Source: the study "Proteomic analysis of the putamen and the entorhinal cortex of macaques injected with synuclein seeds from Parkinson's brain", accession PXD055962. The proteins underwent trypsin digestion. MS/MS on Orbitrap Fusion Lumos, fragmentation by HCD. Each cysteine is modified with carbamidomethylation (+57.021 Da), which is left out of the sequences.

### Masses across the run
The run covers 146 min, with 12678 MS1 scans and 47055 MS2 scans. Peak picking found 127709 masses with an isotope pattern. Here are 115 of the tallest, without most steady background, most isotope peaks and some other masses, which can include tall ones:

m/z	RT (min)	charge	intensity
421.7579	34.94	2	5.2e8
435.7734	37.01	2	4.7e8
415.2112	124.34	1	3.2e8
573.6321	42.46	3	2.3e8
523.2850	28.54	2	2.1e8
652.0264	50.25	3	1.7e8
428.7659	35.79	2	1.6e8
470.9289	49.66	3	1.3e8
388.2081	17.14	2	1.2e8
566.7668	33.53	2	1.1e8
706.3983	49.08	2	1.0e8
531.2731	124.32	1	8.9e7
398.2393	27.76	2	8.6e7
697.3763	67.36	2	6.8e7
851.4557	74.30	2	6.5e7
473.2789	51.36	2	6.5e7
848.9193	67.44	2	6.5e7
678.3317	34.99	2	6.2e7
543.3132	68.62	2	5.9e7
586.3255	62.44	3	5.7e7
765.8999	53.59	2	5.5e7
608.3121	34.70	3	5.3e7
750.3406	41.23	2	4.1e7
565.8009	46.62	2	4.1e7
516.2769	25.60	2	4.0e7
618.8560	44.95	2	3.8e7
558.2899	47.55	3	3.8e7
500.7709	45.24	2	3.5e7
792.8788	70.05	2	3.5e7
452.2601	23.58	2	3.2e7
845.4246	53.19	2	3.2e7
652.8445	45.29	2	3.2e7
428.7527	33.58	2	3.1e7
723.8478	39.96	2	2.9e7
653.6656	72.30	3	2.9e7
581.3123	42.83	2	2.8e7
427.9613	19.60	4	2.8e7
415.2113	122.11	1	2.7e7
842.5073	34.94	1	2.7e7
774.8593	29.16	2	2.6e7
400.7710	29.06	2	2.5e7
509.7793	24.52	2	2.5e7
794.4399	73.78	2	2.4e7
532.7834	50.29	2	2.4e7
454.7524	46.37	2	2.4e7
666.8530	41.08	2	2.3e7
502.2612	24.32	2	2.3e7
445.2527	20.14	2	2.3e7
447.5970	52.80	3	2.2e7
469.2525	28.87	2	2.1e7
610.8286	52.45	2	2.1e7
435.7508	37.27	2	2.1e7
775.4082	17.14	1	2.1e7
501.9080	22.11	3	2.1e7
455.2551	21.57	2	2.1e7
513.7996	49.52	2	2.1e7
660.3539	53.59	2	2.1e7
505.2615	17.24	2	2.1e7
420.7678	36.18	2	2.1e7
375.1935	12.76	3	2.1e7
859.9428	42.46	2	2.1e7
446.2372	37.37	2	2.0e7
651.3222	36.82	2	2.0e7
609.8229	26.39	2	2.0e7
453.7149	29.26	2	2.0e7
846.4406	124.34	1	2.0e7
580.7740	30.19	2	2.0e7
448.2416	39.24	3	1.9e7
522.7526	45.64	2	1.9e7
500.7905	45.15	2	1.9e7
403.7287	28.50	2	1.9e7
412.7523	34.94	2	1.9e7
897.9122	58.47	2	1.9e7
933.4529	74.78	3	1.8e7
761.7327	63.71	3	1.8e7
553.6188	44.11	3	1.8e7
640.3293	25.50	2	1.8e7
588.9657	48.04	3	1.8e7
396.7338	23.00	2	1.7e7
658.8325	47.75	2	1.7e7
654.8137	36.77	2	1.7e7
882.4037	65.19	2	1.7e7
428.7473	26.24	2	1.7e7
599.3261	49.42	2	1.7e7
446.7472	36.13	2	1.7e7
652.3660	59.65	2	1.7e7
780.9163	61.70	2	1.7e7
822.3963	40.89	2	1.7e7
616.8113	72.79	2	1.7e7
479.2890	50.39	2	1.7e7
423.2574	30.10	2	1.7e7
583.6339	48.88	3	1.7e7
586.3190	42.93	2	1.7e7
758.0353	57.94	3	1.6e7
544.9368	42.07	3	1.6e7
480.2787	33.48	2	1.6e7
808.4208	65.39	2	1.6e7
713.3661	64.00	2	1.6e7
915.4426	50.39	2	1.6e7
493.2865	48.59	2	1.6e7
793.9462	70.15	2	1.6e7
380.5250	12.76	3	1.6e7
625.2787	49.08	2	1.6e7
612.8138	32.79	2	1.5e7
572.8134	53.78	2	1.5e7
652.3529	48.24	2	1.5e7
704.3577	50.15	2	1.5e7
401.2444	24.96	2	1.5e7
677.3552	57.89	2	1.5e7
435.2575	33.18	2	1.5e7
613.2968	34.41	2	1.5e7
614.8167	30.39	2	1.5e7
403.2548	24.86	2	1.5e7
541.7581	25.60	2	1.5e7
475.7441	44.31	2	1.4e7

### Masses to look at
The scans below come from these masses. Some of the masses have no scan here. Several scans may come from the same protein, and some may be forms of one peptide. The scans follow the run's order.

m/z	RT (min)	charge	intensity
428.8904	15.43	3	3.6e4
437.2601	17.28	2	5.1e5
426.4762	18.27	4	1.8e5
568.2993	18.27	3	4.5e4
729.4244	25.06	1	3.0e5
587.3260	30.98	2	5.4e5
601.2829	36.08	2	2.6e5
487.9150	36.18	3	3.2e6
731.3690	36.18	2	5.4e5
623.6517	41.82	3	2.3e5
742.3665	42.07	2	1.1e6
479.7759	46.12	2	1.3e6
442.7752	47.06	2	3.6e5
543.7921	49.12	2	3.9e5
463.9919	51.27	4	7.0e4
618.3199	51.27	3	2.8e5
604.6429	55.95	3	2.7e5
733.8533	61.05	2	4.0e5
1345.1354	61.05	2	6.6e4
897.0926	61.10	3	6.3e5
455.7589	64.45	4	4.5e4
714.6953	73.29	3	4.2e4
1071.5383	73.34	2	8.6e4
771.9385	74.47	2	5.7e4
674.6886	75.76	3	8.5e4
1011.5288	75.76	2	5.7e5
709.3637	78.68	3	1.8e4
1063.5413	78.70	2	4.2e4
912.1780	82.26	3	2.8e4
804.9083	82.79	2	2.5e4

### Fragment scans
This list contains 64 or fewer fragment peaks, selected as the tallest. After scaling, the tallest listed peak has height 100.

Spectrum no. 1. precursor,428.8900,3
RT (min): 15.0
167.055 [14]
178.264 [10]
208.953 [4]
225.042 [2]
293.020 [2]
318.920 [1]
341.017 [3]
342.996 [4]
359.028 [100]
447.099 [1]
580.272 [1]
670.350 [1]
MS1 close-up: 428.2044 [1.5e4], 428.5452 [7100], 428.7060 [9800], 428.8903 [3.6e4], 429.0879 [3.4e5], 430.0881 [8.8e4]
Match: SLTQFKEEFR
Assignment confidence: about even
Source protein: SZT2 subunit of KICSTOR complex (SZT2, A0A096N8Y6, Papio anubis), if the peptide is right
Explained peaks: y4 at 580.27

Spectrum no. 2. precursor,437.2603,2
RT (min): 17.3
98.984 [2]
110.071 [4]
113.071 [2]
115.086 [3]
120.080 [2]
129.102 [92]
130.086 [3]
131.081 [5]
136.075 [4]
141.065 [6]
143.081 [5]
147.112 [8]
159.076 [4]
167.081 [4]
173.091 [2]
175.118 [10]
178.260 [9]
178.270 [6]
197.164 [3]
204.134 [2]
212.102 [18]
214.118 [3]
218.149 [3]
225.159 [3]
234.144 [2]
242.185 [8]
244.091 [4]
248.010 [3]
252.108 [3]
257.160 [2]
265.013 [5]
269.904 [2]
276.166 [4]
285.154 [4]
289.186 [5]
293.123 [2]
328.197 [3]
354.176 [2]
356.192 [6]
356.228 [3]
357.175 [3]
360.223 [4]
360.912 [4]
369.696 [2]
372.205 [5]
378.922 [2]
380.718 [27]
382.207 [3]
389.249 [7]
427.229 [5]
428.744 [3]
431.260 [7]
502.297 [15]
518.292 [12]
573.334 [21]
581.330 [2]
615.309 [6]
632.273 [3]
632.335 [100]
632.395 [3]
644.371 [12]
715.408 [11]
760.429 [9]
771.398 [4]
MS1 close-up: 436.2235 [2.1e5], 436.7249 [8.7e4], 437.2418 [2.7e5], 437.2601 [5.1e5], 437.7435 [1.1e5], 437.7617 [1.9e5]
Match: LKNEITR
Assignment confidence: almost certain
Source protein: Cullin associated and neddylation dissociated 1 (CAND1, A0A096MU71, Papio anubis)
Explained peaks: y5 at 632.34, y6^2+ at 380.72, y4 at 518.29, y1 at 175.12, y6 at 760.43, b2 at 242.19, y3 at 389.25, y5-NH3 at 615.31, y6-NH3^2+ at 372.21, y2 at 276.17, b2-NH3 at 225.16, b3 at 356.23, p-NH3^2+ at 428.74, int NEI at 357.18, b5-NH3 at 581.33

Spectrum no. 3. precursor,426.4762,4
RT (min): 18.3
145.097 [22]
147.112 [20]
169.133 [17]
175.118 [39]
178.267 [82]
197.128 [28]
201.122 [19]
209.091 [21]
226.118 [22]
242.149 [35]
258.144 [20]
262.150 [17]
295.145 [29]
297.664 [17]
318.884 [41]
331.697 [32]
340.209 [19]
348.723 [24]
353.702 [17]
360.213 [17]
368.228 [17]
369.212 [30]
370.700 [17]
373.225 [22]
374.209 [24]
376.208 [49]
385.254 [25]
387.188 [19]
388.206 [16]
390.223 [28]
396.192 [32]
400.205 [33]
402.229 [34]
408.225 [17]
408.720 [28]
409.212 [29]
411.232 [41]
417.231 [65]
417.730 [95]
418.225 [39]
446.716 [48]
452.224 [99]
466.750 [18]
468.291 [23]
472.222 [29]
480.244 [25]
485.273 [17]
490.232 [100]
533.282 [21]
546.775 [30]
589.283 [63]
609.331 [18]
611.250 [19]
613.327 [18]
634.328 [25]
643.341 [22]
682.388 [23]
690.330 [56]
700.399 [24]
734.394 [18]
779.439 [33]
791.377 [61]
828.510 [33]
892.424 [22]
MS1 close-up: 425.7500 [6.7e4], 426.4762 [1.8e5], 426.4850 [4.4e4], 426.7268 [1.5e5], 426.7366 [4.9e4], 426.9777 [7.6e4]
Match: KKEPQISTTTHYNR
Assignment confidence: almost certain
Source protein: Receptor-type tyrosine-protein phosphatase zeta (PTPRZ1, A0A096MQ68, Papio anubis)
Explained peaks: y8^2+ at 490.23, y3 at 452.22, y4 at 589.28, y6 at 791.38, y5 at 690.33, y7^2+ at 446.72, y1 at 175.12, b4^2+ at 242.15, y6^2+ at 396.19, y9^2+ at 546.78, b3-NH3 at 369.21, y4^2+ at 295.15, y7 at 892.42, y6-H2O^2+ at 387.19, b5-NH3^2+ at 297.66, b3-H2O at 368.23

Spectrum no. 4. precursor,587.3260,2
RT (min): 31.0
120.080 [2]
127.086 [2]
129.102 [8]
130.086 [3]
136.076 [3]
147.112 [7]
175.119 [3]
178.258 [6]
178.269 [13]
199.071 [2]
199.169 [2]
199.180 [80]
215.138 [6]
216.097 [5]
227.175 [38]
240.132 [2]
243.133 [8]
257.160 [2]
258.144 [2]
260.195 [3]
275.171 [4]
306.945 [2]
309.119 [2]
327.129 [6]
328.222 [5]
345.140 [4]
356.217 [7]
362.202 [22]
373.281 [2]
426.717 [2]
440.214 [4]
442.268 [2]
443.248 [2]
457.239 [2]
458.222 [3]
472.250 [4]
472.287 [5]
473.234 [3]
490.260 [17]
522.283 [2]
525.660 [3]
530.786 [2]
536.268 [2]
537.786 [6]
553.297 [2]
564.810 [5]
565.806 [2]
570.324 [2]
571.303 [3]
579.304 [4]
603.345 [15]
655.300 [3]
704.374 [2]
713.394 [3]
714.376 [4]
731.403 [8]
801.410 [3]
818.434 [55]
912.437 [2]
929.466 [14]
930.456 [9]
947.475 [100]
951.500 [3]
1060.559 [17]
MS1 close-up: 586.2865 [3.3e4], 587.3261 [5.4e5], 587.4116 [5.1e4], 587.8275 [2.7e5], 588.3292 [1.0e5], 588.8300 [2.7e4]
Match: LLESQLQSQK
Assignment confidence: almost certain
Source protein: Unconventional myosin-Va (A0A2I3LUX1, Papio anubis)
Explained peaks: y8 at 947.48, a2 at 199.18, y7 at 818.43, b2 at 227.18, y3 at 362.20, y9 at 1060.56, y4 at 490.26, y5 at 603.35, y8-H2O at 929.47, y8-NH3 at 930.46, y1-H2O at 129.10, y6 at 731.40, int LE at 243.13, b3 at 356.22, y1 at 147.11, int ESQ-H2O at 327.13, int LE-CO at 215.14, int SQ at 216.10, a3 at 328.22, y6-NH3 at 714.38, y2 at 275.17, int ESQ at 345.14, y4-H2O at 472.25, y4-NH3 at 473.23, y7-NH3 at 801.41, y6-H2O at 713.39, y1-NH3 at 130.09, b5 at 571.30, int LESQ at 458.22, int SQLQ at 457.24, y2-NH3 at 258.14, b5-H2O at 553.30, y9^2+ at 530.79, y2-H2O at 257.16, b4 at 443.25

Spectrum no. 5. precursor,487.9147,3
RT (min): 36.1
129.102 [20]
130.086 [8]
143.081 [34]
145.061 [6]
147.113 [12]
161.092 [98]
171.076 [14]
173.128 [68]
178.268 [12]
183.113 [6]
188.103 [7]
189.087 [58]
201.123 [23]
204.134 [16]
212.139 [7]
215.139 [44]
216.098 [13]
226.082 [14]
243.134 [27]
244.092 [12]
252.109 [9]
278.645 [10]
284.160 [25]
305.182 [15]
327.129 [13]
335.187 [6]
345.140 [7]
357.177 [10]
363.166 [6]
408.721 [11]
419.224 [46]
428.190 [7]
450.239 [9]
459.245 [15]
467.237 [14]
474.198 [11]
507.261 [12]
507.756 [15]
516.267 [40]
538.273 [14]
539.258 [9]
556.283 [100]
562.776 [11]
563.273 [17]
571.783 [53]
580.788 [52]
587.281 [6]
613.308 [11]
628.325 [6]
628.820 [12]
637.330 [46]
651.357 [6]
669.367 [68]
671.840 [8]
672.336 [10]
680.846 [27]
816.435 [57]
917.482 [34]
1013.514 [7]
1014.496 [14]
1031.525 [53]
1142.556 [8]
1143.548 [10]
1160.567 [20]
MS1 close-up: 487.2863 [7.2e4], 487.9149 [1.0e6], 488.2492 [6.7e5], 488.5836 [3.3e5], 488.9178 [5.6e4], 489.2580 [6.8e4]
Match: TSLENTFIHNTGK
Assignment confidence: almost certain
Source protein: Receptor-type tyrosine-protein phosphatase zeta (PTPRZ1, A0A096MQ68, Papio anubis)
Explained peaks: y5 at 556.28, a2 at 161.09, y6 at 669.37, int SL-CO at 173.13, b2 at 189.09, y7 at 816.44, y9 at 1031.53, y10-H2O^2+ at 571.78, y10^2+ at 580.79, y11^2+ at 637.33, y4 at 419.22, int LE-CO at 215.14, y9^2+ at 516.27, y8 at 917.48, y12^2+ at 680.85, int LE at 243.13, b3-H2O at 284.16, int SL at 201.12, y10 at 1160.57, y1-H2O at 129.10, y2 at 204.13, y3 at 305.18, y9-NH3^2+ at 507.76, y8^2+ at 459.25, int EN-H2O at 226.08, b2-H2O at 171.08, y9-NH3 at 1014.50, y5-H2O at 538.27, int NT at 216.10, int ENT-H2O at 327.13, y1 at 147.11, y9-H2O^2+ at 507.26, int EN at 244.09, y11-NH3^2+ at 628.82, y7^2+ at 408.72, y10-NH3 at 1143.55, y5^2+ at 278.65, y12-NH3^2+ at 672.34, int LEN at 357.18, int HN at 252.11, y5-NH3 at 539.26, y8-H2O^2+ at 450.24, y12-H2O^2+ at 671.84, y1-NH3 at 130.09, y10-H2O at 1142.56, int NT-CO at 188.10, y9-H2O at 1013.51, int ENT at 345.14, y6-H2O at 651.36, y6^2+ at 335.19, int SL-H2O at 183.11, y11-H2O^2+ at 628.33, int NTF at 363.17

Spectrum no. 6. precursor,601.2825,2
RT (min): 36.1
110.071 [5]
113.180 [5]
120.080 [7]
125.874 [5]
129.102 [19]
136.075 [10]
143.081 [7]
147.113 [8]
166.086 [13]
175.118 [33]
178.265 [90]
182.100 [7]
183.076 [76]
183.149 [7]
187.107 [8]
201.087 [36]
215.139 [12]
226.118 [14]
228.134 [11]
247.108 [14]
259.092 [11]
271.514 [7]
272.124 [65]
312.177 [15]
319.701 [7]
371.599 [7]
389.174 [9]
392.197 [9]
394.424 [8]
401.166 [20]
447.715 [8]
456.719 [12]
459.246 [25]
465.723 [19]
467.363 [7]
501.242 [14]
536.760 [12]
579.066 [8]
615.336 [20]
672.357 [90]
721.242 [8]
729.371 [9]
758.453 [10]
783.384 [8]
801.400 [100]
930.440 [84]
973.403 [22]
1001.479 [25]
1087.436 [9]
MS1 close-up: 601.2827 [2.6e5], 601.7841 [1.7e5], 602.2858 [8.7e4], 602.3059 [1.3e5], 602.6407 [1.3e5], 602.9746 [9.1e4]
Match: [Acetyl]-SAAEEGGVFHR
Assignment confidence: almost certain
Source protein: Serine/threonine-protein phosphatase CPPED1 (CPPED1, A0A096NLS5, Papio anubis)
Explained peaks: y7 at 801.40, y6 at 672.36, y8 at 930.44, b2-H2O at 183.08, b3 at 272.12, b2 at 201.09, y1 at 175.12, y3 at 459.25, y9 at 1001.48, y5 at 615.34, b4 at 401.17, y8^2+ at 465.72, y2 at 312.18, y9^2+ at 501.24, y10^2+ at 536.76, y8-H2O^2+ at 456.72, int EE at 259.09, y7-H2O^2+ at 392.20, y7-H2O at 783.38, int AA at 143.08, F immonium at 120.08, H immonium at 110.07

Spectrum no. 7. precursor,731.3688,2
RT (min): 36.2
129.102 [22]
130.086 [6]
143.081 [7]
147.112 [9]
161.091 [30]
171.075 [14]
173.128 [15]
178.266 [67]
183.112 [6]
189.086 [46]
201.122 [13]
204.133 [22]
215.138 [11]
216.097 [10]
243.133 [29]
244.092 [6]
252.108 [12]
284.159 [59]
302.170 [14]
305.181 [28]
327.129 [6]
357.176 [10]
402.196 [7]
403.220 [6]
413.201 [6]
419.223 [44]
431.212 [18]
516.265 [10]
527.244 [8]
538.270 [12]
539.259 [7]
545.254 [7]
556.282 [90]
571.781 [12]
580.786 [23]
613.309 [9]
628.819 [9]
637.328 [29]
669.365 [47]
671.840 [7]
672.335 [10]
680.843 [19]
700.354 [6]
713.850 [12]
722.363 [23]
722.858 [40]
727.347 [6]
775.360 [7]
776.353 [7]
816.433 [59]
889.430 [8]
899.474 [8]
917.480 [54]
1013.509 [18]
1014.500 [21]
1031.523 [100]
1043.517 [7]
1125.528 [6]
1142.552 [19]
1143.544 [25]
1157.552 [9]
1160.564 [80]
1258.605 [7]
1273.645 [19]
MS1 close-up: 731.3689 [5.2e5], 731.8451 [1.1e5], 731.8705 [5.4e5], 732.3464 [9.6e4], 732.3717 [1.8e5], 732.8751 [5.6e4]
The same neutral mass as scan 5, in a different charge state and at about the same time. The peaks in common include that scan's y7, y8, y9, y9^2+, y10, y10^2+, y11^2+ and y12^2+.
Match: TSLENTFIHNTGK
Assignment confidence: almost certain
Source protein: Receptor-type tyrosine-protein phosphatase zeta (PTPRZ1, A0A096MQ68, Papio anubis)
Explained peaks: y9 at 1031.52, y5 at 556.28, y10 at 1160.56, b3-H2O at 284.16, y7 at 816.43, y8 at 917.48, y6 at 669.37, b2 at 189.09, y4 at 419.22, p-NH3^2+ at 722.86, a2 at 161.09, int LE at 243.13, y11^2+ at 637.33, y3 at 305.18, y10-NH3 at 1143.54, y10^2+ at 580.79, p-H2O^2+ at 722.36, y2 at 204.13, y1-H2O at 129.10, y9-NH3 at 1014.50, y12^2+ at 680.84, y10-H2O at 1142.55, y11 at 1273.65, b4 at 431.21, y9-H2O at 1013.51, int SL-CO at 173.13, b2-H2O at 171.08, b3 at 302.17, int SL at 201.12, y10-H2O^2+ at 571.78, y5-H2O at 538.27, int HN at 252.11, int LE-CO at 215.14, int LEN at 357.18, y9^2+ at 516.27, int NT at 216.10, y12-NH3^2+ at 672.34, y11-NH3^2+ at 628.82, y1 at 147.11, b10 at 1157.55, b8-NH3 at 889.43, b5-H2O at 527.24, y8-H2O at 899.47, b11 at 1258.61, b9 at 1043.52, b7-H2O at 775.36, y12-H2O^2+ at 671.84, b5 at 545.25, y5-NH3 at 539.26, y4-NH3 at 402.20, int EN at 244.09, b4-H2O at 413.20, y1-NH3 at 130.09, int SL-H2O at 183.11, a4 at 403.22

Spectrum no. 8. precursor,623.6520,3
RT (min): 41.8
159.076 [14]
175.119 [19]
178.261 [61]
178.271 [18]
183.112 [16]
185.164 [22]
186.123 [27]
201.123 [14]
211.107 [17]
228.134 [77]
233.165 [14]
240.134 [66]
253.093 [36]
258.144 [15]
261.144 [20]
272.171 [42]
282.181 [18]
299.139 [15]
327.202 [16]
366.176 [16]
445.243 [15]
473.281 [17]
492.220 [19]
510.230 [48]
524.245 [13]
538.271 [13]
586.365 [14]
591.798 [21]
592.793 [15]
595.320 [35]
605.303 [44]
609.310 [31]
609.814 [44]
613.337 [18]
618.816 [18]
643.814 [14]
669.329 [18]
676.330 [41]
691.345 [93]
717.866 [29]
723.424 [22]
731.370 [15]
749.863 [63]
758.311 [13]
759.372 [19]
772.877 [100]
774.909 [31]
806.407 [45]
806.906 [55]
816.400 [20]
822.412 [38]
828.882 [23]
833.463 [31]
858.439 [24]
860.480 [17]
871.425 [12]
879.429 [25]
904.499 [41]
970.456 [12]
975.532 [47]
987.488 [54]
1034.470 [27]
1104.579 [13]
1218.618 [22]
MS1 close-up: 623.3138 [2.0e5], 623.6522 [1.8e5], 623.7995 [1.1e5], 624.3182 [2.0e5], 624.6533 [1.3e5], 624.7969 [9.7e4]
Match: ASVLFDTM[Oxidation]QHHLALNR
Assignment confidence: almost certain
Source protein: Microtubule associated protein 1B (MAP1B, A0A096NBM8, Papio anubis)
Explained peaks: b3-H2O at 240.13, y12^2+ at 749.86, y13^2+ iso1 at 806.91, y13^2+ at 806.41, y10-H2O^2+ at 609.81, y11^2+ at 676.33, y12-CH4SO^2+ at 717.87, y10-H2O at 1218.62, y6 at 723.42, y1 at 175.12, y10^2+ at 618.82, y4 at 473.28, y7 at 860.48, b3 at 258.14, b2 at 159.08, y5 at 586.37

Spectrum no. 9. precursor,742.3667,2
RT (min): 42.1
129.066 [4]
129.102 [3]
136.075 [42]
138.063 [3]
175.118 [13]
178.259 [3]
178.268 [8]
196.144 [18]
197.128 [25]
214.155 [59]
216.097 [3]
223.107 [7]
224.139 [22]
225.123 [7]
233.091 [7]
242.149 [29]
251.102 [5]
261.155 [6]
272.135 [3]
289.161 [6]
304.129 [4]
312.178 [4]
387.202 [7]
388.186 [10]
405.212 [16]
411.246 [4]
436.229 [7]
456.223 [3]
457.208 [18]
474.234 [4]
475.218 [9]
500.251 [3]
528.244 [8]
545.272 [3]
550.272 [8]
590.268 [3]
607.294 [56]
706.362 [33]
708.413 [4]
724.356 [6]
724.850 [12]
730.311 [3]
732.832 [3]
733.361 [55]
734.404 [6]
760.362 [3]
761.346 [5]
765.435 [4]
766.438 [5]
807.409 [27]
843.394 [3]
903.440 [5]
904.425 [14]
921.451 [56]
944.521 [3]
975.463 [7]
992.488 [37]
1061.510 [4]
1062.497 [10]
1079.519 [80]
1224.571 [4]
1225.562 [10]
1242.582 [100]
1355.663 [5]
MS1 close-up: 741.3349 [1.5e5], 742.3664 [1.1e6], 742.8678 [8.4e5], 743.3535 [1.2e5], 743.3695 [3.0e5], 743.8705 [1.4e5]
Match: QLYSANTVGNFNR
Assignment confidence: almost certain
Source protein: A-type potassium channel modulatory protein DPP6 (DPP6, A0A2I3LJ98, Papio anubis)
Explained peaks: y11 at 1242.58, y10 at 1079.52, a2 at 214.16, y5 at 607.29, y8 at 921.45, p-H2O^2+ at 733.36, Y immonium at 136.08, y9 at 992.49, y6 at 706.36, b2 at 242.15, y7 at 807.41, b2-H2O at 224.14, b3 at 405.21, y8-NH3 at 904.43, y1 at 175.12, y10-NH3 at 1062.50, b3-NH3 at 388.19, y11-NH3 at 1225.56, b4-NH3 at 475.22, y4 at 550.27, b2-NH3 at 225.12, y3 at 436.23, y9-NH3 at 975.46, b3-H2O at 387.20, int YS-CO at 223.11, int YS-H2O at 233.09, y2 at 289.16, y12 at 1355.66, b7-NH3 at 761.35, y8-H2O at 903.44, int YS at 251.10, y11-H2O at 1224.57, y10-H2O at 1061.51, b4-H2O at 474.23, y5-NH3 at 590.27, int NT at 216.10, b7-H2O at 760.36, y2-NH3 at 272.14, b5-H2O at 545.27

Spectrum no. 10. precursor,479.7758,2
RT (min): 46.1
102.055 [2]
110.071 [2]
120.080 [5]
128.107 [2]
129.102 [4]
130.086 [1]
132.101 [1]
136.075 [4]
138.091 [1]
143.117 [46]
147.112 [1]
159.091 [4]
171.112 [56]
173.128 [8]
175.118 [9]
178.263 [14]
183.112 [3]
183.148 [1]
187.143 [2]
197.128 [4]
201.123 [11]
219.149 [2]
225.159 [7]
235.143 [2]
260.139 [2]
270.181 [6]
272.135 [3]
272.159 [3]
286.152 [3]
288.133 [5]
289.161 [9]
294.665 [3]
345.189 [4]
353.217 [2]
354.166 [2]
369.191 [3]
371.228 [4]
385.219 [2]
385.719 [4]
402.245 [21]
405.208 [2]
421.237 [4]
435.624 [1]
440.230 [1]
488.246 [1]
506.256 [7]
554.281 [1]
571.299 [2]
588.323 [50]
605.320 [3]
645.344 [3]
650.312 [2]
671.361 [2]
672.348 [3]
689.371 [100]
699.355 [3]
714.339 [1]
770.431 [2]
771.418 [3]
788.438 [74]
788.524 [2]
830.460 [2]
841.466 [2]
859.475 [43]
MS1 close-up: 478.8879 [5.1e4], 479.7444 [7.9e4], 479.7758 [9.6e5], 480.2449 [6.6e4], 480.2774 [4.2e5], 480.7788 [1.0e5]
Match: VAVTWLNR
Assignment confidence: almost certain
Source protein: A-type potassium channel modulatory protein DPP6 (DPP6, A0A2I3LJ98, Papio anubis)
Explained peaks: y5 at 689.37, y6 at 788.44, b2 at 171.11, y4 at 588.32, a2 at 143.12, y7 at 859.48, y3 at 402.25, int VT at 201.12, y1 at 175.12, y2 at 289.16, int VT-CO at 173.13, b3 at 270.18, int TW at 288.13, y6-H2O^2+ at 385.72, W immonium at 159.09, y7-H2O^2+ at 421.24, b4 at 371.23, y5^2+ at 345.19, int VT-H2O at 183.11, y4^2+ at 294.67, y2-NH3 at 272.14, int AVT at 272.16, y4-NH3^2+ at 286.15, y5-NH3 at 672.35, y6-NH3 at 771.42, y5-H2O at 671.36, y3-NH3 at 385.22, b4-H2O at 353.22, int TW-CO at 260.14, y4-NH3 at 571.30, y7-H2O at 841.47, y6-H2O at 770.43

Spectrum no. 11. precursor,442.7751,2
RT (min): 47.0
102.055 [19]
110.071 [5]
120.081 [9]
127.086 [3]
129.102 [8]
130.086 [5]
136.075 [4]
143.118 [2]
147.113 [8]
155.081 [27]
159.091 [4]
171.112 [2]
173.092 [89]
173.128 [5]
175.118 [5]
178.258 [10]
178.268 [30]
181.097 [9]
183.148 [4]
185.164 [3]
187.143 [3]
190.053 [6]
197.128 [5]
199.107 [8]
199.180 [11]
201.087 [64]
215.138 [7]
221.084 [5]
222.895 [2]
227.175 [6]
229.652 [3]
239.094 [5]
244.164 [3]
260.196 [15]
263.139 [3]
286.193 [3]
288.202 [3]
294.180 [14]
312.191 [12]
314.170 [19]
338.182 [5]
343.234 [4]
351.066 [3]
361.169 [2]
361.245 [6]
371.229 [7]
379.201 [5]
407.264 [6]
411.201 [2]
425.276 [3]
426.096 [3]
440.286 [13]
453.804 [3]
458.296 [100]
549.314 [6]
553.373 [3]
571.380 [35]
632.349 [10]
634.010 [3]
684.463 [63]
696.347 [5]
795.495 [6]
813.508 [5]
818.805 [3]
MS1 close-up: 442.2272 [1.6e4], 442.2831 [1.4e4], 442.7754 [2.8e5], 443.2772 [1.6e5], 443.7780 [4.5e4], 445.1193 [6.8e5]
Match: AELLPTIK
Assignment confidence: almost certain
Source protein: GPI inositol-deacylase (PGAP1, A0A096N4H9, Papio anubis)
Explained peaks: y4 at 458.30, a2 at 173.09, b2 at 201.09, y6 at 684.46, y5 at 571.38, E immonium at 102.06, b3 at 314.17, y2 at 260.20, int LPT-H2O at 294.18, y4-H2O at 440.29, int LPT at 312.19, int LL-CO at 199.18, int PT-H2O at 181.10, int PT at 199.11, y1 at 147.11, y1-H2O at 129.10, int TI at 215.14, y3 at 361.25, y7-H2O at 795.50, int LL at 227.18, y7 at 813.51, int TI-H2O at 197.13, y1-NH3 at 130.09, y3-H2O at 343.23, int LLPT at 425.28, y5^2+ at 286.19, y4^2+ at 229.65, int TI-CO at 187.14, y5-H2O at 553.37, int PT-CO at 171.11

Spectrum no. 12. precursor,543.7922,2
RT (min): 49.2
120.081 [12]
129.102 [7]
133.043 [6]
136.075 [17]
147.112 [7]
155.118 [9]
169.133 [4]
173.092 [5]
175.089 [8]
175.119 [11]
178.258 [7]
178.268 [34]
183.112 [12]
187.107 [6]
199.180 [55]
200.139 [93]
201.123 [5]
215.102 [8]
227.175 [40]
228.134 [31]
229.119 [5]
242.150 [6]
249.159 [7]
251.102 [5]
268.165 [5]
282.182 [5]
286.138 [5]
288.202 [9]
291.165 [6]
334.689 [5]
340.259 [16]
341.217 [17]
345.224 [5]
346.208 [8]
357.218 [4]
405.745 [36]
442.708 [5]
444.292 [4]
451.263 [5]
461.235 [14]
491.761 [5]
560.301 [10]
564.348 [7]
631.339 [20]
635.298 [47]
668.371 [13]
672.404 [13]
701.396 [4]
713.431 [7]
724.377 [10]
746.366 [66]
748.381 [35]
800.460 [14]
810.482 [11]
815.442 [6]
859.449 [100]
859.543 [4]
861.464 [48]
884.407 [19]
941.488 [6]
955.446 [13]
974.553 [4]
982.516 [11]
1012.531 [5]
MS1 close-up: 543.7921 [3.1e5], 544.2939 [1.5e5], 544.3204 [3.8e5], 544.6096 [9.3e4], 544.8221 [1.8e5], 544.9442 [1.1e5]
Match: NLLDAVDQAK
Assignment confidence: almost certain
Source protein: Protein-tyrosine kinase 2-beta (PTK2B, A0A096MXC3, Papio anubis)
Explained peaks: y8 at 859.45, a2 at 200.14, y7 at 746.37, b2 at 228.13, y6 at 631.34, b3 at 341.22, y4 at 461.24, y5 at 560.30, y3 at 346.21, y1-H2O at 129.10, y1 at 147.11, int DAV at 286.14, y2-NH3 at 201.12
Probably co-isolated: ATLQEVVGIR (2+), giving b2 at 173.09, y1 at 175.12, y2 at 288.20, y3 at 345.22, y4 at 444.29, y6 at 672.40, y7 at 800.46

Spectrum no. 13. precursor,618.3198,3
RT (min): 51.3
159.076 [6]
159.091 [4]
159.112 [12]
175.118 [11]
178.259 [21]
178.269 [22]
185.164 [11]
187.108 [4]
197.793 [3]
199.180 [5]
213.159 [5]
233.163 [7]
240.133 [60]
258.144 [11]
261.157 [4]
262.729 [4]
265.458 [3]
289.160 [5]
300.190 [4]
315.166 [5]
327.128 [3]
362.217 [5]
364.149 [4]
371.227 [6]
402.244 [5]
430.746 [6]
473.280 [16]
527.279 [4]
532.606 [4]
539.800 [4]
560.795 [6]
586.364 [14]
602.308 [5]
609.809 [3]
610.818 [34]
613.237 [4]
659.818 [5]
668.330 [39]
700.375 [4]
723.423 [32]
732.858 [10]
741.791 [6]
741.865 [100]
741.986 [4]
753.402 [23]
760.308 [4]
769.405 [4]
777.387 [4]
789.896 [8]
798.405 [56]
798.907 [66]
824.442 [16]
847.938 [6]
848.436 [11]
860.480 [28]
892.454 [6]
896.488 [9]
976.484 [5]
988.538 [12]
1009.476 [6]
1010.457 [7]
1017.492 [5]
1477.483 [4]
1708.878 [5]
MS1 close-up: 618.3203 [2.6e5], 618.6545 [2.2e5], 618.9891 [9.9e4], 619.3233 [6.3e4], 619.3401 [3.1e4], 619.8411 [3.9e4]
Against scan 8, this peptide measures about 16.00 Da lighter. Recurring here: scan 8's b2, b3, y1, y4, y5, y6 and y7. Moved by the same mass, divided by the ion's charge: that scan's y10^2+ to 610.82, y11^2+ to 668.33, y12^2+ to 741.87, y13^2+ to 798.41.
Match: ASVLFDTMQHHLALNR
Assignment confidence: almost certain
Source protein: Microtubule associated protein 1B (MAP1B, A0A096NBM8, Papio anubis)
Explained peaks: y12^2+ at 741.87, y13^2+ iso1 at 798.91, b3-H2O at 240.13, y13^2+ at 798.41, y11^2+ at 668.33, y10^2+ at 610.82, y6 at 723.42, y7 at 860.48, y4 at 473.28, y5 at 586.36, int SV-CO at 159.11, y8 at 988.54, y1 at 175.12, int VL-CO at 185.16, b3 at 258.14, y14^2+ iso1 at 848.44, y12-H2O^2+ at 732.86, y13-NH3^2+ at 789.90, int LF-CO at 233.16, b4 at 371.23, y14^2+ at 847.94, y7^2+ at 430.75, b2 at 159.08, y11-NH3^2+ at 659.82, y6^2+ at 362.22, int VL at 213.16, y3 at 402.24, y2 at 289.16, y10-NH3^2+ at 602.31, int SV at 187.11, int LF at 261.16, int FDT at 364.15, y13^3+ at 532.61, int SVL at 300.19

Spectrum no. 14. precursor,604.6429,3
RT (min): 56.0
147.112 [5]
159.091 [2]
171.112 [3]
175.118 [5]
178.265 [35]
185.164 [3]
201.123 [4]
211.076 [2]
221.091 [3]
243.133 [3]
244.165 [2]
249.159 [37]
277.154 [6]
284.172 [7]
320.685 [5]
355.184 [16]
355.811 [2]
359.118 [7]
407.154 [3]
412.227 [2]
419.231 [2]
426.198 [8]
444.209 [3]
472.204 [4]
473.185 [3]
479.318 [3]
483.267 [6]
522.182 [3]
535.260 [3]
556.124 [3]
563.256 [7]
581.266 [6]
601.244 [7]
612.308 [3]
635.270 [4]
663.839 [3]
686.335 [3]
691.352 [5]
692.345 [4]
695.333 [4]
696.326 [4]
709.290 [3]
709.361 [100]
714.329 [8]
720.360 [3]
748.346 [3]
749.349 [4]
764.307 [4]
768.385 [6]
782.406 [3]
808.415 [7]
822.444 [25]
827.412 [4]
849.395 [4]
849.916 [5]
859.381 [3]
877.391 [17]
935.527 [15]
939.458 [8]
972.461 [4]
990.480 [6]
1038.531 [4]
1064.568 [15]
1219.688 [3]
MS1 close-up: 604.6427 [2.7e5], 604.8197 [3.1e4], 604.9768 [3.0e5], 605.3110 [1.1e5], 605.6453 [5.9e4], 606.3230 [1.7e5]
Match: IYGADDIELLPEAQHK
Assignment confidence: almost certain
Source protein: C-1-tetrahydrofolate synthase, cytoplasmic (A0A8I5NUH9, Papio anubis)
Explained peaks: y6 at 709.36, a2 at 249.16, y7 at 822.44, b8 at 877.39, y6^2+ at 355.18, y9 at 1064.57, y8 at 935.53, int PEAQ at 426.20, int GADD at 359.12, int PEAQH at 563.26, y2 at 284.17, b2 at 277.15, y4 at 483.27, y14^2+ at 768.39, b9 at 990.48, y6-H2O at 691.35, y1 at 147.11, y15^2+ at 849.92, a8 at 849.40, b6 at 635.27, b9-H2O at 972.46, int DDIE at 473.19, b7 at 748.35, b8-H2O at 859.38, int IE at 243.13, int YG at 221.09, int YGAD at 407.15, y5 at 612.31, y3 at 412.23

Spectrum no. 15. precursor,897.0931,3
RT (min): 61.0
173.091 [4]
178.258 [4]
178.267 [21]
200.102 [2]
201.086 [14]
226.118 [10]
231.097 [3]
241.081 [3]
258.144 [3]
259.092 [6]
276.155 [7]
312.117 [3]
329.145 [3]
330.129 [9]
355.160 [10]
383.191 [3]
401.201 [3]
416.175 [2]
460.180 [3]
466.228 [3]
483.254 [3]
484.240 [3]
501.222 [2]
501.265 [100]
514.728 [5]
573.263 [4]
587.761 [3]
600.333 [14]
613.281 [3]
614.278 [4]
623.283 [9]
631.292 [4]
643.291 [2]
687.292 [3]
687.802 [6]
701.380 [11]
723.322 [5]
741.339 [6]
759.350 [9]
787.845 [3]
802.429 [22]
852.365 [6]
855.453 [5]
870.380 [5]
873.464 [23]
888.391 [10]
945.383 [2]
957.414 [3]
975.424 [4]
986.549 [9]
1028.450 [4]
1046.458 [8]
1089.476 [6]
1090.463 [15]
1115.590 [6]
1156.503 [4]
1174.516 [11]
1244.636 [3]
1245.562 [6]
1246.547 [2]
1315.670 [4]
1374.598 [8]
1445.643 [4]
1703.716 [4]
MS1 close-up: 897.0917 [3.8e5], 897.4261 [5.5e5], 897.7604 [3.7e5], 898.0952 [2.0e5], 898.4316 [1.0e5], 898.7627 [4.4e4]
Match: IGTETEGAESAQAEAEELATTVPQEK
Assignment confidence: almost certain
Source protein: Amphiphysin (AMPH, A0A8I5NPU8, Papio anubis)
Explained peaks: y4 at 501.27, y8 at 873.46, y7 at 802.43, y5 at 600.33, int AE at 201.09, b12 at 1174.52, y6 at 701.38, int PQE at 355.16, b9 at 888.39, int PQ at 226.12, int EAE at 330.13, y9 at 986.55, b8 at 759.35, b14 at 1374.60, b11 at 1046.46, y2 at 276.16, y10 at 1115.59, b13 at 1245.56, int EE at 259.09, b8-H2O at 741.34, y8-H2O at 855.45, b9-H2O at 870.38, b11-H2O at 1028.45, b10 at 975.42, b12-H2O at 1156.50, int AT at 173.09, b6 at 631.29, b17 at 1703.72, b15 at 1445.64, y12 at 1315.67, b10-H2O at 957.41, int EE-H2O at 241.08, b5-H2O at 484.24, y4-H2O at 483.25, y2-H2O at 258.14, b4 at 401.20, y11 at 1244.64, b4-H2O at 383.19, b6-H2O at 613.28, int TE at 231.10, int EAE-H2O at 312.12, int QAE at 329.15, int AQ at 200.10, int ESAQ at 416.18

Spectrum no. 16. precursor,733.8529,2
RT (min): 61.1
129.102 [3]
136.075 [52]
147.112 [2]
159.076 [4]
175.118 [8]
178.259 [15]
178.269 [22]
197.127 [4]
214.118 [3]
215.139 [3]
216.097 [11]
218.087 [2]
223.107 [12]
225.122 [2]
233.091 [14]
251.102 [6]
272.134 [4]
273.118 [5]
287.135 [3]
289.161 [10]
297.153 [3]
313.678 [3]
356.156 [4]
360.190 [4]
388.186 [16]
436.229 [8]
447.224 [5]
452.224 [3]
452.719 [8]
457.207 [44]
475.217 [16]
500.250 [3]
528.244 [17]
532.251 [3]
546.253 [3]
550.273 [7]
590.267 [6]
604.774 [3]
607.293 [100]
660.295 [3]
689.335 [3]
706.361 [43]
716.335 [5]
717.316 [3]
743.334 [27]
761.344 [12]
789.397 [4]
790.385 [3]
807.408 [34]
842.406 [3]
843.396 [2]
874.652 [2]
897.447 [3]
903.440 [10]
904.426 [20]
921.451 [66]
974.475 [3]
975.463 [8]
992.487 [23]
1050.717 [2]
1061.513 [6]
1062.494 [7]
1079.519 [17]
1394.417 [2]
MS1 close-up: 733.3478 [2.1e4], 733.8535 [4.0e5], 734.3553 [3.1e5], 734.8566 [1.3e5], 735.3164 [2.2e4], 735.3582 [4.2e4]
Relative to scan 9, the neutral mass is about 17.03 Da lighter. The peaks in common include that scan's y3, y4, y5, y6, y7, y8, y9 and y10. Shifted by that mass: scan 9's b2 to 225.12, b3 to 388.19.
Match: [Gln->pyro-Glu]-QLYSANTVGNFNR
Assignment confidence: almost certain
Source protein: A-type potassium channel modulatory protein DPP6 (DPP6, A0A2I3LJ98, Papio anubis)
Explained peaks: y5 at 607.29, y8 at 921.45, Y immonium at 136.08, b4-H2O at 457.21, y6 at 706.36, y7 at 807.41, b7-H2O at 743.33, y9 at 992.49, y8-NH3 at 904.43, y10 at 1079.52, b5-H2O at 528.24, b3 at 388.19, b4 at 475.22, int YS-H2O at 233.09, int YS-CO at 223.11, b7 at 761.34, int NT at 216.10, y8-H2O at 903.44, y2 at 289.16, y1 at 175.12, y3 at 436.23, y9-NH3 at 975.46, y8-NH3^2+ at 452.72, y4 at 550.27, y10-NH3 at 1062.49, y5-NH3 at 590.27, y10-H2O at 1061.51, int YS at 251.10, int SAN at 273.12, a4 at 447.22, a3 at 360.19, y7-H2O at 789.40, y2-NH3 at 272.13, int SA at 159.08, a2 at 197.13, b8-H2O at 842.41, y8-H2O^2+ at 452.22, y9-H2O at 974.48, y7-NH3 at 790.39, b5 at 546.25, y6-NH3 at 689.34, b6 at 660.30, int ANT at 287.14, b2 at 225.12

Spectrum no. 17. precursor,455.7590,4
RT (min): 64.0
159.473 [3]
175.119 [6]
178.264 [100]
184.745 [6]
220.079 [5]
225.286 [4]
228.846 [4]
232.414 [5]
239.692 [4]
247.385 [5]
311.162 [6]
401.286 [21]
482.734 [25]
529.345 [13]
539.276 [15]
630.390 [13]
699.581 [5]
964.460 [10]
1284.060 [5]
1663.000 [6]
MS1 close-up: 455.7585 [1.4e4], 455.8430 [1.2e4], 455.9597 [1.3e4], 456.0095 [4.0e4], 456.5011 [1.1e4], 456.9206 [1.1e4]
Match: IHFQHTAELITQLIR
Assignment confidence: highly likely
Source protein: A-type potassium channel modulatory protein DPP6 (DPP6, A0A2I3LJ98, Papio anubis)
Explained peaks: b8^2+ at 482.73, y3 at 401.29, b9^2+ at 539.28, y4 at 529.35, y5 at 630.39, b8 at 964.46, y1 at 175.12

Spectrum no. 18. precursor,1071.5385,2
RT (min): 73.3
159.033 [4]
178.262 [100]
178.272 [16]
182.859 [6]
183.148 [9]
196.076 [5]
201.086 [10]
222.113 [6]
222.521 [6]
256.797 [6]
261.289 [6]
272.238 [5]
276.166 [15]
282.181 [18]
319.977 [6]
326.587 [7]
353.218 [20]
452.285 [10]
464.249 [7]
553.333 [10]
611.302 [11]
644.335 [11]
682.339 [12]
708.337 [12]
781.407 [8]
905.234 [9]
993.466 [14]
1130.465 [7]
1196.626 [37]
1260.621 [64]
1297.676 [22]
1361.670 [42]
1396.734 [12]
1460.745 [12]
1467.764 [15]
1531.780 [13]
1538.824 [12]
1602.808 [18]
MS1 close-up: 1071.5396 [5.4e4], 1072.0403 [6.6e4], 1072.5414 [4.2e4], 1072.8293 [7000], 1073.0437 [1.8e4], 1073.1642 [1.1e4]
Match: AEEPLAAVTPAVGLDLGM[Oxidation]DTR
Assignment confidence: highly likely
Source protein: Amphiphysin (AMPH, A0A8I5NPU8, Papio anubis)
Explained peaks: y12 at 1260.62, y13 at 1361.67, y12-CH4SO at 1196.63, y13-CH4SO at 1297.68, int PLAA at 353.22, y16 at 1602.81, int PLA at 282.18, y2 at 276.17, y9 at 993.47, y15 at 1531.78, y6 at 708.34, y14 at 1460.75, b7 at 682.34, y14-CH4SO at 1396.73, y6-CH4SO at 644.34, b6 at 611.30, int PLAAV at 452.29, int PLAAVT at 553.33, b2 at 201.09, b8 at 781.41

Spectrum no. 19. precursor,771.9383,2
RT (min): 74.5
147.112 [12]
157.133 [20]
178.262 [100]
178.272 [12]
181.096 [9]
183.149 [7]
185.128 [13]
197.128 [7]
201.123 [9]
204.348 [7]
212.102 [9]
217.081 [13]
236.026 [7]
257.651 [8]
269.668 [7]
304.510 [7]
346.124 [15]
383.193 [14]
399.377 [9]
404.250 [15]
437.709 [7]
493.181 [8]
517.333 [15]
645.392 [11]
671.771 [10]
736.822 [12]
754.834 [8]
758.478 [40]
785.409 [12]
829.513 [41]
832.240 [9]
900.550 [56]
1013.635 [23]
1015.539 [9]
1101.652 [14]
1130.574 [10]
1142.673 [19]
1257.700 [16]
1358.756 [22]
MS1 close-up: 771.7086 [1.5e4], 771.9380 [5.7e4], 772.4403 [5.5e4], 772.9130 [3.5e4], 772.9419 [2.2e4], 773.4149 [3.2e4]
Match: ALTDELAALQITGVK
Assignment confidence: almost certain
Source protein: Estradiol 17-beta-dehydrogenase 11 (HSD17B11, A0A096NDG2, Papio anubis)
Explained peaks: y9 at 900.55, y8 at 829.51, y7 at 758.48, y10 at 1013.64, y13 at 1358.76, a2 at 157.13, y11 at 1142.67, y12 at 1257.70, int TDE at 346.12, y5 at 517.33, y4 at 404.25, b4-H2O at 383.19, int TD at 217.08, b2 at 185.13, b8 at 785.41, y1 at 147.11, y6 at 645.39

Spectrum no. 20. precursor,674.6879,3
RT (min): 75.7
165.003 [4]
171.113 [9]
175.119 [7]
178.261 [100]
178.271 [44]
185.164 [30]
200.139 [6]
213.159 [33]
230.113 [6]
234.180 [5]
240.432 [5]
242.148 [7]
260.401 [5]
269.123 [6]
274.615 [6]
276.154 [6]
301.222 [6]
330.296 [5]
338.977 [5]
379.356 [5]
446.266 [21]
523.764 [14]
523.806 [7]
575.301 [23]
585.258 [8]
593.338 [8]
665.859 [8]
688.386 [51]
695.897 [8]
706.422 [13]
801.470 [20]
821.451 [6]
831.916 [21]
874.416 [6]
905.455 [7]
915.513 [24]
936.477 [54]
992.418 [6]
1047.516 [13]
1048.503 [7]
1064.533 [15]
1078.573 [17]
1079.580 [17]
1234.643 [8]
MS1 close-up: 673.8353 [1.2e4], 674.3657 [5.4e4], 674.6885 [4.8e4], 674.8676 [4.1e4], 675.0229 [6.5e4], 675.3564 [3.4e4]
Match: VLFPGNSTQYNILEGLEK
Assignment confidence: almost certain
Source protein: Microtubule associated protein 1B (MAP1B, A0A096NBM8, Papio anubis)
Explained peaks: y6 at 688.39, b2 at 213.16, a2 at 185.16, y8 at 915.51, y5 at 575.30, y4 at 446.27, y15^2+ at 831.92, y7 at 801.47, y9 iso1 at 1079.58, y9 at 1078.57, int PGNSTQ at 585.26, y16^2+ at 905.46, y2 at 276.15, int PGN at 269.12

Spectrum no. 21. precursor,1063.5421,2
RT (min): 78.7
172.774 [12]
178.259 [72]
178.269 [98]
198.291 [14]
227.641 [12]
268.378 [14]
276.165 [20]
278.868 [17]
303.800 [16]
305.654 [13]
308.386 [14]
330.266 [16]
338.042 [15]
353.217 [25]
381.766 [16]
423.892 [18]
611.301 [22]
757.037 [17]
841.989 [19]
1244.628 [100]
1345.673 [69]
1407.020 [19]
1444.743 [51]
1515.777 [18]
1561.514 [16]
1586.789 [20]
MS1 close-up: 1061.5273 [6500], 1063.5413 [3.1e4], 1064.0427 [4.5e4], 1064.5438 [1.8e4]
Relative to scan 18, this peptide measures about 15.99 Da lighter. Shared peaks include that scan's b6 and y2. Shifted by that mass: that scan's y12 to 1244.63, y13 to 1345.67, y14 to 1444.74, y15 to 1515.78.
Match: AEEPLAAVTPAVGLDLGMDTR
Assignment confidence: highly likely
Source protein: Amphiphysin (AMPH, A0A8I5NPU8, Papio anubis)
Explained peaks: y12 at 1244.63, y13 at 1345.67, y14 at 1444.74, int PLAA at 353.22, b6 at 611.30, y2 at 276.17, y15 at 1515.78

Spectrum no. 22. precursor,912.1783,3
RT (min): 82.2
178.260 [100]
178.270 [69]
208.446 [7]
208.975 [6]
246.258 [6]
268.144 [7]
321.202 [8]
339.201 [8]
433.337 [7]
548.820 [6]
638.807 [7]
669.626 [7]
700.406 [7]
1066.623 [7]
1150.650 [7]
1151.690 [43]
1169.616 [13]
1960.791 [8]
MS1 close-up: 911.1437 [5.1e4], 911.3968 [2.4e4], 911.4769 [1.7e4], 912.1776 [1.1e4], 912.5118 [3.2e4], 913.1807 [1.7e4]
Match: NQVTQLKEEVPGFIPGLAILQIGNR
Assignment confidence: about even
Source protein: C-1-tetrahydrofolate synthase, cytoplasmic (A0A8I5NUH9, Papio anubis), if the peptide is right
Explained peaks: y11 at 1151.69, b10 at 1169.62, y6 at 700.41

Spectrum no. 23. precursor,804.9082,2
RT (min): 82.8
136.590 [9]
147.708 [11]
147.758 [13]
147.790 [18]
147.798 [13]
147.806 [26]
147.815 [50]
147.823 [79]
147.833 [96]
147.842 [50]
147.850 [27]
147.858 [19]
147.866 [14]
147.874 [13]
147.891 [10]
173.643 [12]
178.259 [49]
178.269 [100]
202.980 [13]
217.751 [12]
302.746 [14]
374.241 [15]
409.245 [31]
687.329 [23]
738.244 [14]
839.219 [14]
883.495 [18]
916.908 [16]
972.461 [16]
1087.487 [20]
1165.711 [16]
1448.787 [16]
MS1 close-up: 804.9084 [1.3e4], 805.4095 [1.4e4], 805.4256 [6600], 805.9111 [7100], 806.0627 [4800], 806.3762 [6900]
Match: [Gln->pyro-Glu]-QLLALDAVDPQGEEK
Assignment confidence: highly likely
Source protein: BAG family molecular chaperone regulator 5 (BAG5, A0A096NJY9, Papio anubis)
Explained peaks: b4 at 409.25, y6 at 687.33, y10 at 1087.49, y9 at 972.46

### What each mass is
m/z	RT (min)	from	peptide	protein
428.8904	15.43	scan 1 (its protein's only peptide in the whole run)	SLTQFKEEFR (uncertain)	SZT2, if the peptide is right (rests on one peptide)
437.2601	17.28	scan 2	LKNEITR	CAND1
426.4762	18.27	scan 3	KKEPQISTTTHYNR	PTPRZ1
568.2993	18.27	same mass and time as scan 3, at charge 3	KKEPQISTTTHYNR	PTPRZ1
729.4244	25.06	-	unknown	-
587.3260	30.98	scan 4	LLESQLQSQK	Unconventional myosin-Va (A0A2I3LUX1)
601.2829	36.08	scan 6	[Acetyl]-SAAEEGGVFHR	CPPED1
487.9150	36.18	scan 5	TSLENTFIHNTGK	PTPRZ1
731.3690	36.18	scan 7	TSLENTFIHNTGK	PTPRZ1
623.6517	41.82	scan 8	ASVLFDTM[Oxidation]QHHLALNR	MAP1B
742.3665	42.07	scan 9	QLYSANTVGNFNR	DPP6
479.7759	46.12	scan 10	VAVTWLNR	DPP6
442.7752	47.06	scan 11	AELLPTIK	PGAP1
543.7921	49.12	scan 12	NLLDAVDQAK	PTK2B
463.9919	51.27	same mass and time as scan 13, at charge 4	ASVLFDTMQHHLALNR	MAP1B
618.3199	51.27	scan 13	ASVLFDTMQHHLALNR	MAP1B
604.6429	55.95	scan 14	IYGADDIELLPEAQHK	C-1-tetrahydrofolate synthase, cytoplasmic (A0A8I5NUH9)
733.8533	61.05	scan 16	[Gln->pyro-Glu]-QLYSANTVGNFNR	DPP6
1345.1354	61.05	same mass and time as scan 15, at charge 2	IGTETEGAESAQAEAEELATTVPQEK	AMPH
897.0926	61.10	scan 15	IGTETEGAESAQAEAEELATTVPQEK	AMPH
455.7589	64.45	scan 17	IHFQHTAELITQLIR	DPP6
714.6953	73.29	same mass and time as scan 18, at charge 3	AEEPLAAVTPAVGLDLGM[Oxidation]DTR	AMPH
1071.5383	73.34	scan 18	AEEPLAAVTPAVGLDLGM[Oxidation]DTR	AMPH
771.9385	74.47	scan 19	ALTDELAALQITGVK	HSD17B11
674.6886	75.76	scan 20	VLFPGNSTQYNILEGLEK	MAP1B
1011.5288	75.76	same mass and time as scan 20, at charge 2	VLFPGNSTQYNILEGLEK	MAP1B
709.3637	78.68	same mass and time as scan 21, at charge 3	AEEPLAAVTPAVGLDLGMDTR	AMPH
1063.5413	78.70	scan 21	AEEPLAAVTPAVGLDLGMDTR	AMPH
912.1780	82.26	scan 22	NQVTQLKEEVPGFIPGLAILQIGNR (uncertain)	C-1-tetrahydrofolate synthase, cytoplasmic (A0A8I5NUH9), if the peptide is right
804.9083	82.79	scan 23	[Gln->pyro-Glu]-QLLALDAVDPQGEEK	BAG5

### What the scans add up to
- Scans 3, 5 and 7: 2 peptides of Receptor-type tyrosine-protein phosphatase zeta (PTPRZ1, A0A096MQ68, Papio anubis). These scans cover residues 88-100 and 456-469 of its 2319 residues.
- Scans 8, 13 and 20: 2 peptides of Microtubule associated protein 1B (MAP1B, A0A096NBM8, Papio anubis). These scans cover residues 603-620 and 1950-1965 of its 2584 residues.
- Scans 9, 10, 16 and 17: 3 peptides of A-type potassium channel modulatory protein DPP6 (DPP6, A0A2I3LJ98, Papio anubis). These scans cover residues 332-339, 451-463 and 733-747 of its 803 residues.
- Scans 15, 18 and 21: 2 peptides of Amphiphysin (AMPH, A0A8I5NPU8, Papio anubis). These scans cover residues 611-631 and 686-711 of its 868 residues.